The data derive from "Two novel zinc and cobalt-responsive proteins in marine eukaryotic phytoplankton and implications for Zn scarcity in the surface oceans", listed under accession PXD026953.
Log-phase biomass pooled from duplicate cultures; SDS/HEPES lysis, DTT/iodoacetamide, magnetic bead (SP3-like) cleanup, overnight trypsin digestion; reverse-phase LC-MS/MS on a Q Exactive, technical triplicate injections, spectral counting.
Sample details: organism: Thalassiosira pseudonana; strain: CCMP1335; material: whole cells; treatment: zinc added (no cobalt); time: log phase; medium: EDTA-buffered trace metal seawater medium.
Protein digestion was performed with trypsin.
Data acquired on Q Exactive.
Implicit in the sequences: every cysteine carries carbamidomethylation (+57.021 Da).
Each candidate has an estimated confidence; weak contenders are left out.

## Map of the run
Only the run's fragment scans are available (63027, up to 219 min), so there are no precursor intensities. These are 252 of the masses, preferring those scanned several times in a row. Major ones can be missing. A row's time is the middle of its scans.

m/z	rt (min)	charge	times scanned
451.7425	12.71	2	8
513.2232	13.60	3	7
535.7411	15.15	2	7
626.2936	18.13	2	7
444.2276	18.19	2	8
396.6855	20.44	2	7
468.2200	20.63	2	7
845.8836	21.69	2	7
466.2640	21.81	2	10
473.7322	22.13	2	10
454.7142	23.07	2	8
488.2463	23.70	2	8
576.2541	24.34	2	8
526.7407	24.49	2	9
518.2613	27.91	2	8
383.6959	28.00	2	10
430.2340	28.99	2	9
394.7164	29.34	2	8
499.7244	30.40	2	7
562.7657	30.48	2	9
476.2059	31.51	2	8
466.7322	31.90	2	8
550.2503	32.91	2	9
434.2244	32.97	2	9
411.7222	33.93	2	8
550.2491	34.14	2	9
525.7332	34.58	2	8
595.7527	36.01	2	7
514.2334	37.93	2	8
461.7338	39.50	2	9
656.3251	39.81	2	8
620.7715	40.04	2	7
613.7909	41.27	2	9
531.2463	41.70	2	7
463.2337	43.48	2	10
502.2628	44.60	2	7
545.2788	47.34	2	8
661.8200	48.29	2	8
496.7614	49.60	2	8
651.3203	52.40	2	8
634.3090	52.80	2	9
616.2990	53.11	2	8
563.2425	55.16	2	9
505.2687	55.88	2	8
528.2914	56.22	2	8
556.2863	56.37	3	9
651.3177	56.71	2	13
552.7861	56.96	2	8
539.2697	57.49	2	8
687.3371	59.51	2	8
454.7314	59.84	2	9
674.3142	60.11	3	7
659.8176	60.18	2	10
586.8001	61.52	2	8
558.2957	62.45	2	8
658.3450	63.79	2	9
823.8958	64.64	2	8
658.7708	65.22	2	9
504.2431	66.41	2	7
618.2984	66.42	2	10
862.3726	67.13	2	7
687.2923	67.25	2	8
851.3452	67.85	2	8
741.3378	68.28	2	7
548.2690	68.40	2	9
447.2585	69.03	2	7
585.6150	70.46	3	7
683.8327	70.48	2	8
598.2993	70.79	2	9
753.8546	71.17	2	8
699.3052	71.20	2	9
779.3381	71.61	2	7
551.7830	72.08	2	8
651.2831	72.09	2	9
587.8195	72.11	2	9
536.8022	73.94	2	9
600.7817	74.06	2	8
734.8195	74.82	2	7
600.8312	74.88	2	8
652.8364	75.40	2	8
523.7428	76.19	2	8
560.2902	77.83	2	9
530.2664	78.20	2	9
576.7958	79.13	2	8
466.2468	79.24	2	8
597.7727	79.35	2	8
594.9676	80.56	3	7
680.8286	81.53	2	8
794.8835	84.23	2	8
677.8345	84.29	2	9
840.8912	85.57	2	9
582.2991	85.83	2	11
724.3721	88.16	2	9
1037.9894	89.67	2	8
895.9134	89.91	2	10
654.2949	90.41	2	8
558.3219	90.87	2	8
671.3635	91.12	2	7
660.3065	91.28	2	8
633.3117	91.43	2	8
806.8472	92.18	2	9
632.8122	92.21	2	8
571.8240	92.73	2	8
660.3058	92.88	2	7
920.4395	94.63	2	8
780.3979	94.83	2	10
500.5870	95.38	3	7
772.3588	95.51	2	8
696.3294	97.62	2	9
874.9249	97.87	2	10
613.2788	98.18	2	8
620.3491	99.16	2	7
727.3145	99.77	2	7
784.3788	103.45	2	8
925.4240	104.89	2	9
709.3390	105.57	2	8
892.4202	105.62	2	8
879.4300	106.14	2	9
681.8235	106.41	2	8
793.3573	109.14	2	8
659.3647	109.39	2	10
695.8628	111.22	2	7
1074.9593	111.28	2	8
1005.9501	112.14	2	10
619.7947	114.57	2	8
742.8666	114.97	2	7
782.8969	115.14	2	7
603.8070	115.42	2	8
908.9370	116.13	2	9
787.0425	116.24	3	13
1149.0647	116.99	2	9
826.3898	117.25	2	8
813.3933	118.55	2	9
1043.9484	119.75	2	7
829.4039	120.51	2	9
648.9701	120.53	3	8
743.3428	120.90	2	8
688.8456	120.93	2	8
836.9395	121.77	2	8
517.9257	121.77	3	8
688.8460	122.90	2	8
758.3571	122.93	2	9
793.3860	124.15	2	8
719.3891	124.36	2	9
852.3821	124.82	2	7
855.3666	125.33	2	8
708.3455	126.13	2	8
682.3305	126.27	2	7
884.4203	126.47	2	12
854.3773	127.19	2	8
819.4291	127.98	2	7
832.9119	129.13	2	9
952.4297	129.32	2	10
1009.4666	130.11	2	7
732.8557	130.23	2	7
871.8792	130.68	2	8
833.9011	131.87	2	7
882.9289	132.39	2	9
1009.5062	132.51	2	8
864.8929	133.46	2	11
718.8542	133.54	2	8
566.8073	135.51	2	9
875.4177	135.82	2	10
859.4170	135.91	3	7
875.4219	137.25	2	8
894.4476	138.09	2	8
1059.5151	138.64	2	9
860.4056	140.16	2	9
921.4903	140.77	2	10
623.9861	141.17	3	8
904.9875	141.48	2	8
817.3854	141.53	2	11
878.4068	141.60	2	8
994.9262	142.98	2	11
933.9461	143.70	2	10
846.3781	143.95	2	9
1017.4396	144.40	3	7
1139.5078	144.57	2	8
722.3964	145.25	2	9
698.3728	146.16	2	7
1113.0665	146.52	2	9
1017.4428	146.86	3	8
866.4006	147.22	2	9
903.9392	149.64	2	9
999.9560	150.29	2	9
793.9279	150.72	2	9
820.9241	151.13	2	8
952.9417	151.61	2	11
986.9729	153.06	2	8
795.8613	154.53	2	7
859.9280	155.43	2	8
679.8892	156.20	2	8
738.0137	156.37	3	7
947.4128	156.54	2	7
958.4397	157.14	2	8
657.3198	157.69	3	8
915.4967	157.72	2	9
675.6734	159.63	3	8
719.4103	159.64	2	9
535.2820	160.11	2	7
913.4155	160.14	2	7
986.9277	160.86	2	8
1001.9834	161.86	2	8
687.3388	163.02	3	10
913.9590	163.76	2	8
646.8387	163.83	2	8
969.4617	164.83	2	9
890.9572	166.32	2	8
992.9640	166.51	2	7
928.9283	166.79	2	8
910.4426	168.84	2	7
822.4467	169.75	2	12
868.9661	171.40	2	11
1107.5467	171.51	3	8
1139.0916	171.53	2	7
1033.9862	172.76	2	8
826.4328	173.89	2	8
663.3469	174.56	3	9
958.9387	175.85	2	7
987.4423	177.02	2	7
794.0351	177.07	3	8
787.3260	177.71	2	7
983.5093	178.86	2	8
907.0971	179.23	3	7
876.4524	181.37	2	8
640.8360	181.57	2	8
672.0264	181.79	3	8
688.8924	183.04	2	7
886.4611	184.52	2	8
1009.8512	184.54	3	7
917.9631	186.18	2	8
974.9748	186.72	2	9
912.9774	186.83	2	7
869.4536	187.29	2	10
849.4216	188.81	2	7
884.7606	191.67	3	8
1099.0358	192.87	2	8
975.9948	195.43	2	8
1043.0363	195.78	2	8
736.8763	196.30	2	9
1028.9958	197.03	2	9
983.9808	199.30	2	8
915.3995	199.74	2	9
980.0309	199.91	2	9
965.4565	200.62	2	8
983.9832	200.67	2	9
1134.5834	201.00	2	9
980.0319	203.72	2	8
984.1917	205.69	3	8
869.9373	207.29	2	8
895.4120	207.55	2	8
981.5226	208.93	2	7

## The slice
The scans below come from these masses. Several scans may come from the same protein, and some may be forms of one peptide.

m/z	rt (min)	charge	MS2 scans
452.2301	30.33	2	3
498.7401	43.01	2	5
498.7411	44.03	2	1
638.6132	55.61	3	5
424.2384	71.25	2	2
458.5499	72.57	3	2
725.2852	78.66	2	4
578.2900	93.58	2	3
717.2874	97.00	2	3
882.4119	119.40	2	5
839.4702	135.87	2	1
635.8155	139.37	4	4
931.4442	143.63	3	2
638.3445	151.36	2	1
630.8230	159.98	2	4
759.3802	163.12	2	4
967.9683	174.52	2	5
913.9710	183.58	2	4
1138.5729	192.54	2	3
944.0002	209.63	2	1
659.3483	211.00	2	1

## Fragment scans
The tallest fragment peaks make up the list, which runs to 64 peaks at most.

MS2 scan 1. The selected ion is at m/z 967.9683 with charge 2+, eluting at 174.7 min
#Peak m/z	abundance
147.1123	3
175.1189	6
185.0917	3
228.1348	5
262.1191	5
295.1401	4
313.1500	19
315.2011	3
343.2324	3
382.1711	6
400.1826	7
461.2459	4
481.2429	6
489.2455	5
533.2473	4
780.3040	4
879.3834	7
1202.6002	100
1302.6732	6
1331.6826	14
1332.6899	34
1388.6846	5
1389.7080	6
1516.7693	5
Call: FSPSQSVPLIVSCGWDR
Est. probability: 90%
Source protein: Guanine nucleotide binding protein beta subunit-like protein (THAPSDRAFT_26063, B8BQ72, Thalassiosira pseudonana)
Assignments:
- 175.1189: y(1)
- 185.0917: int(SP)
- 295.1401: int(PSQ-H2O)
- 313.1500: int(PSQ)
- 400.1826: int(SPSQ)
- 533.2473: y(4)
- 780.3040: y(6)
- 879.3834: y(7)
- 1202.6002: y(10)
- 1388.6846: y(12)
- 1516.7693: y(13)

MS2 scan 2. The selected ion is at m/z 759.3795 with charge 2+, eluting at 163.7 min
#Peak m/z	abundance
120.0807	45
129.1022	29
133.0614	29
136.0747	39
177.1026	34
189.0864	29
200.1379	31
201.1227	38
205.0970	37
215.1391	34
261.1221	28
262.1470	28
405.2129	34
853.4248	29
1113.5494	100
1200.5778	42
Call: GFISPYFITDTEK
Est. probability: 90%
Source protein: Chaperonin GroEL, chloroplastic (groEL, A0T0X0, Thalassiosira pseudonana)
Assignments:
- 120.0807: immonium F
- 129.1022: y(1)-H2O
- 136.0747: immonium Y
- 177.1026: a(2)
- 201.1227: int(IS)
- 205.0970: b(2)
- 215.1391: int(IT)
- 261.1221: int(PY)
- 405.2129: b(4)
- 853.4248: y(7)
- 1113.5494: y(9)
- 1200.5778: y(10)

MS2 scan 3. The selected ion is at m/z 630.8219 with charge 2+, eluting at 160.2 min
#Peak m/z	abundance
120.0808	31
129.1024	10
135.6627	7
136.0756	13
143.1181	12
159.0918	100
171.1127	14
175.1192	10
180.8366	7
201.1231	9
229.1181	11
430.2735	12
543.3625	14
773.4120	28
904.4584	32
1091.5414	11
Call: VAWMDDLGVVR
Est. probability: 99%
Source protein: Glutamate dehydrogenase (GDH_2, B8C1E2, Thalassiosira pseudonana)
Assignments:
- 143.1181: a(2)
- 159.0918: immonium W
- 171.1127: b(2)
- 175.1192: y(1)
- 201.1231: int(DL-CO)
- 229.1181: int(DL)
- 430.2735: y(4)
- 543.3625: y(5)
- 773.4120: y(7)
- 904.4584: y(8)

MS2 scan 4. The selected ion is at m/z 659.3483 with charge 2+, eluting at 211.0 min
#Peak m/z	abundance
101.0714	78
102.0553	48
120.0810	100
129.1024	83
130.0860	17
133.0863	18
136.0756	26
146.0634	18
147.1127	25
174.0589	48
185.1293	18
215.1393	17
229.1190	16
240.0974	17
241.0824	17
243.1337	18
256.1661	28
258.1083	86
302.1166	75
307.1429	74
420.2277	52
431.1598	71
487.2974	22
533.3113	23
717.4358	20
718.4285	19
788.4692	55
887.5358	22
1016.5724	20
Call: (+42.01)-MQEVAALLLCK
Est. probability: 99%
Source protein: Uncharacterized protein (THAPSDRAFT_23855, B8C7F9, Thalassiosira pseudonana)
Assignments:
- 101.0714: immonium Q
- 102.0553: immonium E
- 129.1024: y(1)-H2O
- 130.0860: y(1)-NH3
- 146.0634: a(1)
- 147.1127: y(1)
- 174.0589: b(1)
- 185.1293: int(AL)
- 229.1190: int(EV)
- 240.0974: int(QE-H2O)
- 256.1661: int(AAL)
- 258.1083: int(QE)
- 302.1166: b(2)
- 307.1429: y(2)
- 420.2277: y(3)
- 431.1598: b(3)
- 533.3113: y(4)
- 717.4358: y(6)
- 788.4692: y(7)
- 887.5358: y(8)
- 1016.5724: y(9)

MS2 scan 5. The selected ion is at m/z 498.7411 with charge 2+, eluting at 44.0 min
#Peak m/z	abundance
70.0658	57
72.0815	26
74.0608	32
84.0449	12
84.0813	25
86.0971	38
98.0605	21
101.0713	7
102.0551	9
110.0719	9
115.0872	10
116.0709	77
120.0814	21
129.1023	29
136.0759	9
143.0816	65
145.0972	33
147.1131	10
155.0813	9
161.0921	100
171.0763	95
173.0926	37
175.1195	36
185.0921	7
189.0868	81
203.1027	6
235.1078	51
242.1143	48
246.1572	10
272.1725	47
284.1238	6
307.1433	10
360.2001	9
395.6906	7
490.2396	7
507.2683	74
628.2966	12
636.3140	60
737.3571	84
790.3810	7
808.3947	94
Call: STATEFNAR
Est. probability: 99%
Source protein: Glutamate dehydrogenase (GDH_2, B8C1E2, Thalassiosira pseudonana)
Assignments:
- 74.0608: immonium T
- 84.0449: immonium E-H2O
- 102.0551: immonium E
- 120.0814: immonium F
- 145.0972: int(TA-CO)
- 155.0813: int(TA-H2O)
- 161.0921: a(2)
- 171.0763: b(2)-H2O
- 173.0926: int(TA)
- 175.1195: y(1)
- 189.0868: b(2)
- 242.1143: b(3)-H2O
- 246.1572: y(2)
- 360.2001: y(3)
- 395.6906: y(7)-H2O(2+)
- 490.2396: y(4)-NH3
- 507.2683: y(4)
- 636.3140: y(5)
- 737.3571: y(6)
- 790.3810: y(7)-H2O
- 808.3947: y(7)

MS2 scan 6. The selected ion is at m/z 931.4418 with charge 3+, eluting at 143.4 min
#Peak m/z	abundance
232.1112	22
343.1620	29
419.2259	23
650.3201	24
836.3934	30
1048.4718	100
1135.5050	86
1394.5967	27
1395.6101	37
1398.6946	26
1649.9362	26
Call: NDLIGHTGYLNTVCVSPDGSLCASGGK
Est. probability: 90%
Source protein: Guanine nucleotide binding protein beta subunit-like protein (THAPSDRAFT_26063, B8BQ72, Thalassiosira pseudonana)
Assignments:
- 343.1620: b(3)
- 419.2259: y(5)
- 650.3201: b(6)
- 836.3934: y(9)
- 1048.4718: y(11)
- 1135.5050: y(12)
- 1394.5967: y(14)
- 1395.6101: y(14) iso1
- 1398.6946: b(13)

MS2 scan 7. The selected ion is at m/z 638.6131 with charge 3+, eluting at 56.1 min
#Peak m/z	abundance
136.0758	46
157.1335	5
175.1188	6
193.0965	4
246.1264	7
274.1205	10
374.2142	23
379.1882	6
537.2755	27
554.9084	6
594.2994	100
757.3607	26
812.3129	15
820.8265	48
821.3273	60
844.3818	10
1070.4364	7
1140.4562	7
Call: LTHSNTGEDDSYGYAQR
Est. probability: 90%
Source protein: Guanine nucleotide binding protein beta subunit-like protein (THAPSDRAFT_26063, B8BQ72, Thalassiosira pseudonana)
Assignments:
- 136.0758: immonium Y
- 175.1188: y(1)
- 374.2142: y(3)
- 379.1882: y(6)(2+)
- 537.2755: y(4)
- 594.2994: y(5)
- 757.3607: y(6)
- 1070.4364: b(10)

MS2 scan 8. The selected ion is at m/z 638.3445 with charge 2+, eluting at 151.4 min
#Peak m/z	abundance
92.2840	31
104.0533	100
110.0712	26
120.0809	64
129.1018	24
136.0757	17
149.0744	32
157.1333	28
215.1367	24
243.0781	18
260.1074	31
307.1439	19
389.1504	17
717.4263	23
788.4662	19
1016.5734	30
Relative to scan 4, this peptide measures about 42.01 Da lighter. Recurring here: scan 4's y(2), y(6), y(7) and y(9). Moved by the same mass: that scan's b(2) to 260.1074, b(3) to 389.1504.
Call: MQEVAALLLCK
Est. probability: 99%
Source protein: Uncharacterized protein (THAPSDRAFT_23855, B8C7F9, Thalassiosira pseudonana)
Assignments:
- 104.0533: immonium M
- 129.1018: y(1)-H2O
- 243.0781: b(2)-NH3
- 260.1074: b(2)
- 307.1439: y(2)
- 389.1504: b(3)
- 717.4263: y(6)
- 788.4662: y(7)
- 1016.5734: y(9)

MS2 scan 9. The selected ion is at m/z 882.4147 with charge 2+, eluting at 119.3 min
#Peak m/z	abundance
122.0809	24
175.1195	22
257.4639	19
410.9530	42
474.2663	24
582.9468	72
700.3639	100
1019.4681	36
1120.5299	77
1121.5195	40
Call: GGSNQSITGFDPEGLER
Est. probability: 90%
Source protein: AAA+ ATPase domain-containing protein (THAPSDRAFT_21258, B8BU90, Thalassiosira pseudonana)
Assignments:
- 175.1195: y(1)
- 474.2663: y(4)
- 700.3639: y(6)
- 1120.5299: y(10)

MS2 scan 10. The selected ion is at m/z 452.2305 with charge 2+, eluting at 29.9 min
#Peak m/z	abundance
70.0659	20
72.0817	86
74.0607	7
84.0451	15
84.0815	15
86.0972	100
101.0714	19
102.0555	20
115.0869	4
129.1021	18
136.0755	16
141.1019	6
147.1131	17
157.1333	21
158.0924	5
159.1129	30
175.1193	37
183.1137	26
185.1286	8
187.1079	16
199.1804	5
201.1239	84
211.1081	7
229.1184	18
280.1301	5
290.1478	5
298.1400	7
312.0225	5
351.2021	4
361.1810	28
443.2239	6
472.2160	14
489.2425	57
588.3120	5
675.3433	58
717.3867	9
Call: EVSVQADR
Est. probability: 99%
Source protein: Gfo/Idh/MocA-like oxidoreductase N-terminal domain-containing protein (THAPSDRAFT_21972, B8BW74, Thalassiosira pseudonana)
Assignments:
- 72.0817: immonium V
- 84.0451: immonium E-H2O
- 101.0714: immonium Q
- 102.0555: a(1)
- 158.0924: y(1)-NH3
- 159.1129: int(VS-CO)
- 175.1193: y(1)
- 187.1079: int(VS)
- 201.1239: a(2)
- 211.1081: b(2)-H2O
- 229.1184: b(2)
- 290.1478: y(2)
- 298.1400: b(3)-H2O
- 361.1810: y(3)
- 443.2239: precursor-H2O(2+)
- 472.2160: y(4)-NH3
- 489.2425: y(4)
- 588.3120: y(5)
- 675.3433: y(6)

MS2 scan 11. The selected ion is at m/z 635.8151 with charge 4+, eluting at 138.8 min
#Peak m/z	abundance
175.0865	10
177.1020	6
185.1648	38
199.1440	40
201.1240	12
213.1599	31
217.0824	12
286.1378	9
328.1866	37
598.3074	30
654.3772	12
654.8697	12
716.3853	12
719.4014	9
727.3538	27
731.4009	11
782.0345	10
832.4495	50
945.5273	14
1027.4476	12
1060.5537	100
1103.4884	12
Call: VVVDTLRPEEFDLGNEEGTGHAR
Est. probability: 60%
Not ruled out: none of these - 40%
Source protein: Guanine nucleotide binding protein beta subunit-like protein (THAPSDRAFT_26063, B8BQ72, Thalassiosira pseudonana), if the peptide is right
Assignments:
- 199.1440: b(2)
- 286.1378: y(8)(3+)
- 598.3074: y(6)
- 727.3538: y(7)
- 1027.4476: y(10)

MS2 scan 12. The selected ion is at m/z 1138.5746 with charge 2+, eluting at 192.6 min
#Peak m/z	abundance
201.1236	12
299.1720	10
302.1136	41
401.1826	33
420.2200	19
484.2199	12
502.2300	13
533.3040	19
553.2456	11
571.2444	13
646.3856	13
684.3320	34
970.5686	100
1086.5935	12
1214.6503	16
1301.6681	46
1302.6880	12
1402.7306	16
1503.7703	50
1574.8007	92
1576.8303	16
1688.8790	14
Call: DWVTSIATTSEDPNLILSASR
Est. probability: 99%
Source protein: Guanine nucleotide binding protein beta subunit-like protein (THAPSDRAFT_26063, B8BQ72, Thalassiosira pseudonana)
Assignments:
- 201.1236: int(VT)
- 302.1136: b(2)
- 401.1826: b(3)
- 420.2200: y(4)
- 484.2199: b(4)-H2O
- 502.2300: b(4)
- 533.3040: y(5)
- 646.3856: y(6)
- 684.3320: b(6)-H2O
- 970.5686: y(9)
- 1301.6681: y(12)
- 1503.7703: y(14)
- 1574.8007: y(15)

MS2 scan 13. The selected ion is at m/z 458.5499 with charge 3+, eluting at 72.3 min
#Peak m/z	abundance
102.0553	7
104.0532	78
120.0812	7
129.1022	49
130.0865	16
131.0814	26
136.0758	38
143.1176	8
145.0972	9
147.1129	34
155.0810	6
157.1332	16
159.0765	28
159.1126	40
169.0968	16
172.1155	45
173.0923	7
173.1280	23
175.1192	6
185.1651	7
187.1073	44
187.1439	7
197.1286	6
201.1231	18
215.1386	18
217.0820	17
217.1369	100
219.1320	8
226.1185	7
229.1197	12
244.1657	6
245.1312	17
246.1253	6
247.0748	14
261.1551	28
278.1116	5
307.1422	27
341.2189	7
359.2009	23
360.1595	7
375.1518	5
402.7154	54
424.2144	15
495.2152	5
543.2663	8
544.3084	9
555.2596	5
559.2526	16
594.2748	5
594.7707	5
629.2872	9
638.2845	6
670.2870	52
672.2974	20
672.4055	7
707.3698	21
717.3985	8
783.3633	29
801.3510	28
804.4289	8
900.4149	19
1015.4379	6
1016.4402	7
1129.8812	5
Call: VSATDVEEHVCK
Est. probability: 99%
Source protein: RS13, ribosomal protein 13 40S small ribosomal subunit (RS13, B8C0K5, Thalassiosira pseudonana)
Assignments:
- 102.0553: immonium E
- 129.1022: y(1)-H2O
- 130.0865: y(1)-NH3
- 147.1129: y(1)
- 159.1126: a(2)
- 169.0968: b(2)-H2O
- 187.1073: b(2)
- 307.1422: y(2)
- 375.1518: int(SATD)
- 495.2152: int(VEEH)
- 543.2663: y(4)
- 594.2748: y(10)(2+)
- 672.2974: y(5)
- 801.3510: y(6)
- 900.4149: y(7)
- 1015.4379: y(8)
- 1016.4402: y(8) iso1

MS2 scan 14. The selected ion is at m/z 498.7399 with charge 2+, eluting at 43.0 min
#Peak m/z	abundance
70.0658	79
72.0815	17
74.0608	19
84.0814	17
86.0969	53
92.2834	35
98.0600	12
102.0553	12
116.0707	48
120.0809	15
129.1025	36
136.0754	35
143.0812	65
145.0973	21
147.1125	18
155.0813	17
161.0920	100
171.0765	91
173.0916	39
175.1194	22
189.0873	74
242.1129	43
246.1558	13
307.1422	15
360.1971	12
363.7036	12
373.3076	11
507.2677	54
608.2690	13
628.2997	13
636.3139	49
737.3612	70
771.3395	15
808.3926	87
Same precursor as scan 5. Shared peaks include scan 5's b(2), y(1), y(2), y(3), y(4), y(5), y(6) and y(7).
Call: STATEFNAR
Est. probability: 99%
Source protein: Glutamate dehydrogenase (GDH_2, B8C1E2, Thalassiosira pseudonana)
Assignments:
- 74.0608: immonium T
- 102.0553: immonium E
- 120.0809: immonium F
- 145.0973: int(TA-CO)
- 155.0813: int(TA-H2O)
- 161.0920: a(2)
- 171.0765: b(2)-H2O
- 173.0916: int(TA)
- 175.1194: y(1)
- 189.0873: b(2)
- 242.1129: b(3)-H2O
- 246.1558: y(2)
- 360.1971: y(3)
- 507.2677: y(4)
- 636.3139: y(5)
- 737.3612: y(6)
- 808.3926: y(7)

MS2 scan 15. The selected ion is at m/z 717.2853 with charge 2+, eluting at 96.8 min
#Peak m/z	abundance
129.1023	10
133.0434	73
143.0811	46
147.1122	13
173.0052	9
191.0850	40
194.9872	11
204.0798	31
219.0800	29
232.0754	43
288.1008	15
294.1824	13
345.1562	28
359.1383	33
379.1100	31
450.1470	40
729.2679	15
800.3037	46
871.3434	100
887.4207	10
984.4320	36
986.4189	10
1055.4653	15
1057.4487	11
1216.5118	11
Call: SMCAIAACCDFK
Est. probability: 99%
Source protein: Uncharacterized protein (THAPS_25372, B5YLV5, Thalassiosira pseudonana)
Assignments:
- 129.1023: y(1)-H2O
- 133.0434: immonium C(cam)
- 143.0811: int(AA)
- 147.1122: y(1)
- 191.0850: a(2)
- 204.0798: int(CA-CO)
- 219.0800: b(2)
- 232.0754: int(CA)
- 294.1824: y(2)
- 345.1562: int(CAI)
- 379.1100: b(3)
- 450.1470: b(4)
- 729.2679: y(5)
- 800.3037: y(6)
- 871.3434: y(7)
- 984.4320: y(8)
- 1055.4653: y(9)

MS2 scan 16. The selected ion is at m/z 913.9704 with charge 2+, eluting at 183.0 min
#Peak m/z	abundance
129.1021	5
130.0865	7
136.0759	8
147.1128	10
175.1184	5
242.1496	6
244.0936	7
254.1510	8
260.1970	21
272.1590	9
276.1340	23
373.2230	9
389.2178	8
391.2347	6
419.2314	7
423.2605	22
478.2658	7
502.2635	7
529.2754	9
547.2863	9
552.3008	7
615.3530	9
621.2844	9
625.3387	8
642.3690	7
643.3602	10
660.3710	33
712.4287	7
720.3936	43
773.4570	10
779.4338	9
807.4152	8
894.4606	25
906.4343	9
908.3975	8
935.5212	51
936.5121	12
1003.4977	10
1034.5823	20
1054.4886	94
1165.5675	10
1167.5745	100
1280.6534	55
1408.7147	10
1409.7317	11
Call: LGTFQLICSSPAEYLK
Est. probability: 99%
Source protein: Ca2+-dependent membrane-binding protein annexin (THAPSDRAFT_268316, B8BV10, Thalassiosira pseudonana)
Assignments:
- 129.1021: y(1)-H2O
- 130.0865: y(1)-NH3
- 136.0759: immonium Y
- 147.1128: y(1)
- 242.1496: int(QL)
- 254.1510: b(3)-H2O
- 260.1970: y(2)
- 272.1590: b(3)
- 276.1340: int(FQ)
- 389.2178: int(FQL)
- 391.2347: a(4)
- 419.2314: b(4)
- 423.2605: y(3)
- 529.2754: b(5)-H2O
- 547.2863: b(5)
- 552.3008: y(4)
- 642.3690: b(6)-H2O
- 660.3710: b(6)
- 720.3936: y(6)
- 773.4570: b(7)
- 894.4606: y(8)
- 1003.4977: b(9)-NH3
- 1054.4886: y(9)
- 1167.5745: y(10)
- 1280.6534: y(11)
- 1408.7147: y(12)

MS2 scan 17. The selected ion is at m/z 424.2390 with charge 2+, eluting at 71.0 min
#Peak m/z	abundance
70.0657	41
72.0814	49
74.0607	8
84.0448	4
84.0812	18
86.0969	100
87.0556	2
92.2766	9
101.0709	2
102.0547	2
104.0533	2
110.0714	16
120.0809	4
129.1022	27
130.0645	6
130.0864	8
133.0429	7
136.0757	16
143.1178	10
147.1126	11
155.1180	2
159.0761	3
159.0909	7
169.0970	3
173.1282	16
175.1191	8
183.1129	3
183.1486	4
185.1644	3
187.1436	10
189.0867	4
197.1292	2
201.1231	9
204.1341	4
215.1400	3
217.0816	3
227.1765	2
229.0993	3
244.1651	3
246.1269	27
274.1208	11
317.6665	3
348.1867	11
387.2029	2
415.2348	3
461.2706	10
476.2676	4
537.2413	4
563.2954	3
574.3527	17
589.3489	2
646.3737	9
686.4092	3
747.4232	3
Call: CLILGSGK
Est. probability: 95%
Source protein: Glutamate dehydrogenase (GDH_2, B8C1E2, Thalassiosira pseudonana)
Assignments:
- 84.0812: immonium K-NH3
- 86.0969: immonium L/I
- 129.1022: y(1)-H2O
- 130.0864: y(1)-NH3
- 133.0429: a(1)
- 147.1126: y(1)
- 204.1341: y(2)
- 246.1269: a(2)
- 274.1208: b(2)
- 348.1867: y(4)
- 387.2029: b(3)
- 415.2348: precursor-H2O(2+)
- 461.2706: y(5)
- 574.3527: y(6)

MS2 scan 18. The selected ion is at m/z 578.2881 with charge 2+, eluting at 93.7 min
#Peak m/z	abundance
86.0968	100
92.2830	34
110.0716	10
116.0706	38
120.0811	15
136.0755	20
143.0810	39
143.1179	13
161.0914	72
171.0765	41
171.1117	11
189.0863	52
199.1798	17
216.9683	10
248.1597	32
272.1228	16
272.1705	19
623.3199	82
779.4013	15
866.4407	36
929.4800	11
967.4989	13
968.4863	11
Call: STTSGVPFMTK
Est. probability: 99%
Source protein: Glutamate dehydrogenase (GDH_2, B8C1E2, Thalassiosira pseudonana)
Assignments:
- 120.0811: immonium F
- 161.0914: a(2)
- 171.0765: b(2)-H2O
- 189.0863: b(2)
- 248.1597: y(2)
- 272.1228: b(3)-H2O
- 623.3199: y(5)
- 866.4407: y(8)

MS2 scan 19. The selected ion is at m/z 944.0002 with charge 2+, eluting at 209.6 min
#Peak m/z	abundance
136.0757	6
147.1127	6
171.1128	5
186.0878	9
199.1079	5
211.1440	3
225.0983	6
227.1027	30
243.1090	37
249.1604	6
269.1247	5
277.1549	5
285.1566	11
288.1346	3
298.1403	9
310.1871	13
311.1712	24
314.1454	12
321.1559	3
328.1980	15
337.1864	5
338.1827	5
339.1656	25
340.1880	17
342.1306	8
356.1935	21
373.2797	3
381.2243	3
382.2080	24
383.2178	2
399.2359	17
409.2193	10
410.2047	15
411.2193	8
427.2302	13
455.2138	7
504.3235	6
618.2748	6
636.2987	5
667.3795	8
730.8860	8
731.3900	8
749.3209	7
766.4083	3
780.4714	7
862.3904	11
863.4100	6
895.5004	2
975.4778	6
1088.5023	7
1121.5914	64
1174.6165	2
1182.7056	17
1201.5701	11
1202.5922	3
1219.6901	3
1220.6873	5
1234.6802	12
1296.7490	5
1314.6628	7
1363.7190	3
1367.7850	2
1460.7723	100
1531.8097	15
Call: ANGLAPEIPEDLYMLIK
Est. probability: 95%
Source protein: RS13, ribosomal protein 13 40S small ribosomal subunit (RS13, B8C0K5, Thalassiosira pseudonana)
Assignments:
- 136.0757: immonium Y
- 147.1127: y(1)
- 171.1128: int(GL)
- 186.0878: b(2)
- 199.1079: int(PE-CO)
- 211.1440: int(IP)
- 225.0983: b(3)-H2O
- 227.1027: int(PE)
- 243.1090: b(3)
- 249.1604: int(LY-CO)
- 277.1549: int(LY)
- 285.1566: int(NGL)
- 298.1403: int(APE)
- 328.1980: a(4)
- 338.1827: b(4)-H2O
- 339.1656: b(4)-NH3
- 340.1880: int(PEI)
- 342.1306: int(PED)
- 356.1935: b(4)
- 373.2797: y(3)
- 399.2359: a(5)
- 409.2193: b(5)-H2O
- 410.2047: b(5)-NH3
- 427.2302: b(5)
- 455.2138: int(IPED)
- 504.3235: y(4)
- 618.2748: int(PEDLY)
- 636.2987: b(7)-NH3
- 667.3795: y(5)
- 730.8860: y(12)(2+)
- 731.3900: y(12)(2+) iso1
- 749.3209: int(PEDLYM)
- 766.4083: b(8)
- 780.4714: y(6)
- 895.5004: y(7)
- 975.4778: b(10)-NH3
- 1121.5914: y(9)
- 1234.6802: y(10)
- 1363.7190: y(11)
- 1460.7723: y(12)
- 1531.8097: y(13)

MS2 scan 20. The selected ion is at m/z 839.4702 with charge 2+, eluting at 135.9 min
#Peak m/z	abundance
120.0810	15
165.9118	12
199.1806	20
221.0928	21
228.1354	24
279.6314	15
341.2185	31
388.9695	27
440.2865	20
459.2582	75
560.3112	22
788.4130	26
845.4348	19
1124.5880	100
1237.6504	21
Call: LNLVLPPASEAGSVGPR selected as M+1
Est. probability: 90%
Source protein: Helicase ATP-binding domain-containing protein (THAPSDRAFT_20627, B8BT46, Thalassiosira pseudonana)
Assignments:
- 228.1354: b(2)
- 341.2185: b(3)
- 440.2865: b(4)
- 1124.5880: y(12)
- 1237.6504: y(13)

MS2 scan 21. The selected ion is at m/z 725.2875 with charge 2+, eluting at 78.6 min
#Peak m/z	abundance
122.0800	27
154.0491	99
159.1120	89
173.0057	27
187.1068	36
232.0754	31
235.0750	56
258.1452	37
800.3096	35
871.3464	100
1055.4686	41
Relative to scan 15, this peptide measures about 16.00 Da heavier. Recurring here: that scan's y(6), y(7) and y(9).
Call: SM(+15.99)CAIAACCDFK
Est. probability: 90%
Source protein: Uncharacterized protein (THAPS_25372, B5YLV5, Thalassiosira pseudonana)
Assignments:
- 232.0754: int(CA)
- 235.0750: b(2)
- 800.3096: y(6)
- 871.3464: y(7)
- 1055.4686: y(9)

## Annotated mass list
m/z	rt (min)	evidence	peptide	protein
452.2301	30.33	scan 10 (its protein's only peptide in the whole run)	EVSVQADR	Gfo/Idh/MocA-like oxidoreductase N-terminal domain-containing protein (B8BW74) (rests on one peptide)
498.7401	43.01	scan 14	STATEFNAR	Glutamate dehydrogenase (B8C1E2)
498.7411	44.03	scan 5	STATEFNAR	Glutamate dehydrogenase (B8C1E2)
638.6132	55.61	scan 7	LTHSNTGEDDSYGYAQR	Guanine nucleotide binding protein beta subunit-like protein (B8BQ72)
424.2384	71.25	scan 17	CLILGSGK	Glutamate dehydrogenase (B8C1E2)
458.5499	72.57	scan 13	VSATDVEEHVCK	RS13
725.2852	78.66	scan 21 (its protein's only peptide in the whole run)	SM(+15.99)CAIAACCDFK	Uncharacterized protein (B5YLV5) (rests on one peptide)
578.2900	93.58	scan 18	STTSGVPFMTK	Glutamate dehydrogenase (B8C1E2)
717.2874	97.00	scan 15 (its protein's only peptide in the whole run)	SMCAIAACCDFK	Uncharacterized protein (B5YLV5) (rests on one peptide)
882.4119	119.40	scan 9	GGSNQSITGFDPEGLER	AAA+ ATPase domain-containing protein (B8BU90)
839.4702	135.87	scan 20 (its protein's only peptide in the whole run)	LNLVLPPASEAGSVGPR selected as M+1	Helicase ATP-binding domain-containing protein (B8BT46) (rests on one peptide)
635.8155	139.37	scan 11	VVVDTLRPEEFDLGNEEGTGHAR (uncertain)	Guanine nucleotide binding protein beta subunit-like protein (B8BQ72), if the peptide is right
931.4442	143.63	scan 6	NDLIGHTGYLNTVCVSPDGSLCASGGK	Guanine nucleotide binding protein beta subunit-like protein (B8BQ72)
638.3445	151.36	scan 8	MQEVAALLLCK	Uncharacterized protein (B8C7F9)
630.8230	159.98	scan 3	VAWMDDLGVVR	Glutamate dehydrogenase (B8C1E2)
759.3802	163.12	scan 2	GFISPYFITDTEK	groEL
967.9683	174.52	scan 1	FSPSQSVPLIVSCGWDR	Guanine nucleotide binding protein beta subunit-like protein (B8BQ72)
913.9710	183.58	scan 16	LGTFQLICSSPAEYLK	Ca2+-dependent membrane-binding protein annexin (B8BV10)
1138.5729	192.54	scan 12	DWVTSIATTSEDPNLILSASR	Guanine nucleotide binding protein beta subunit-like protein (B8BQ72)
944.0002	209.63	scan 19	ANGLAPEIPEDLYMLIK	RS13
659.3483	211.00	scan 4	(+42.01)-MQEVAALLLCK	Uncharacterized protein (B8C7F9)

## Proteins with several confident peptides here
- Scans 1, 6, 7 and 12: 4 peptides of Guanine nucleotide binding protein beta subunit-like protein (THAPSDRAFT_26063, B8BQ72, Thalassiosira pseudonana). These scans cover residues 16-36, 45-61, 162-178 and 192-218 of its 326 residues. Scan 11 may belong here too.
- Scans 3, 5, 14, 17 and 18: 4 peptides of Glutamate dehydrogenase (GDH_2, B8C1E2, Thalassiosira pseudonana). These scans cover residues 136-146, 261-271, 301-308 and 471-479 of its 504 residues.
- Scans 13 and 19: 2 peptides of RS13, ribosomal protein 13 40S small ribosomal subunit (RS13, B8C0K5, Thalassiosira pseudonana). These scans cover residues 28-39 and 77-93 of its 151 residues.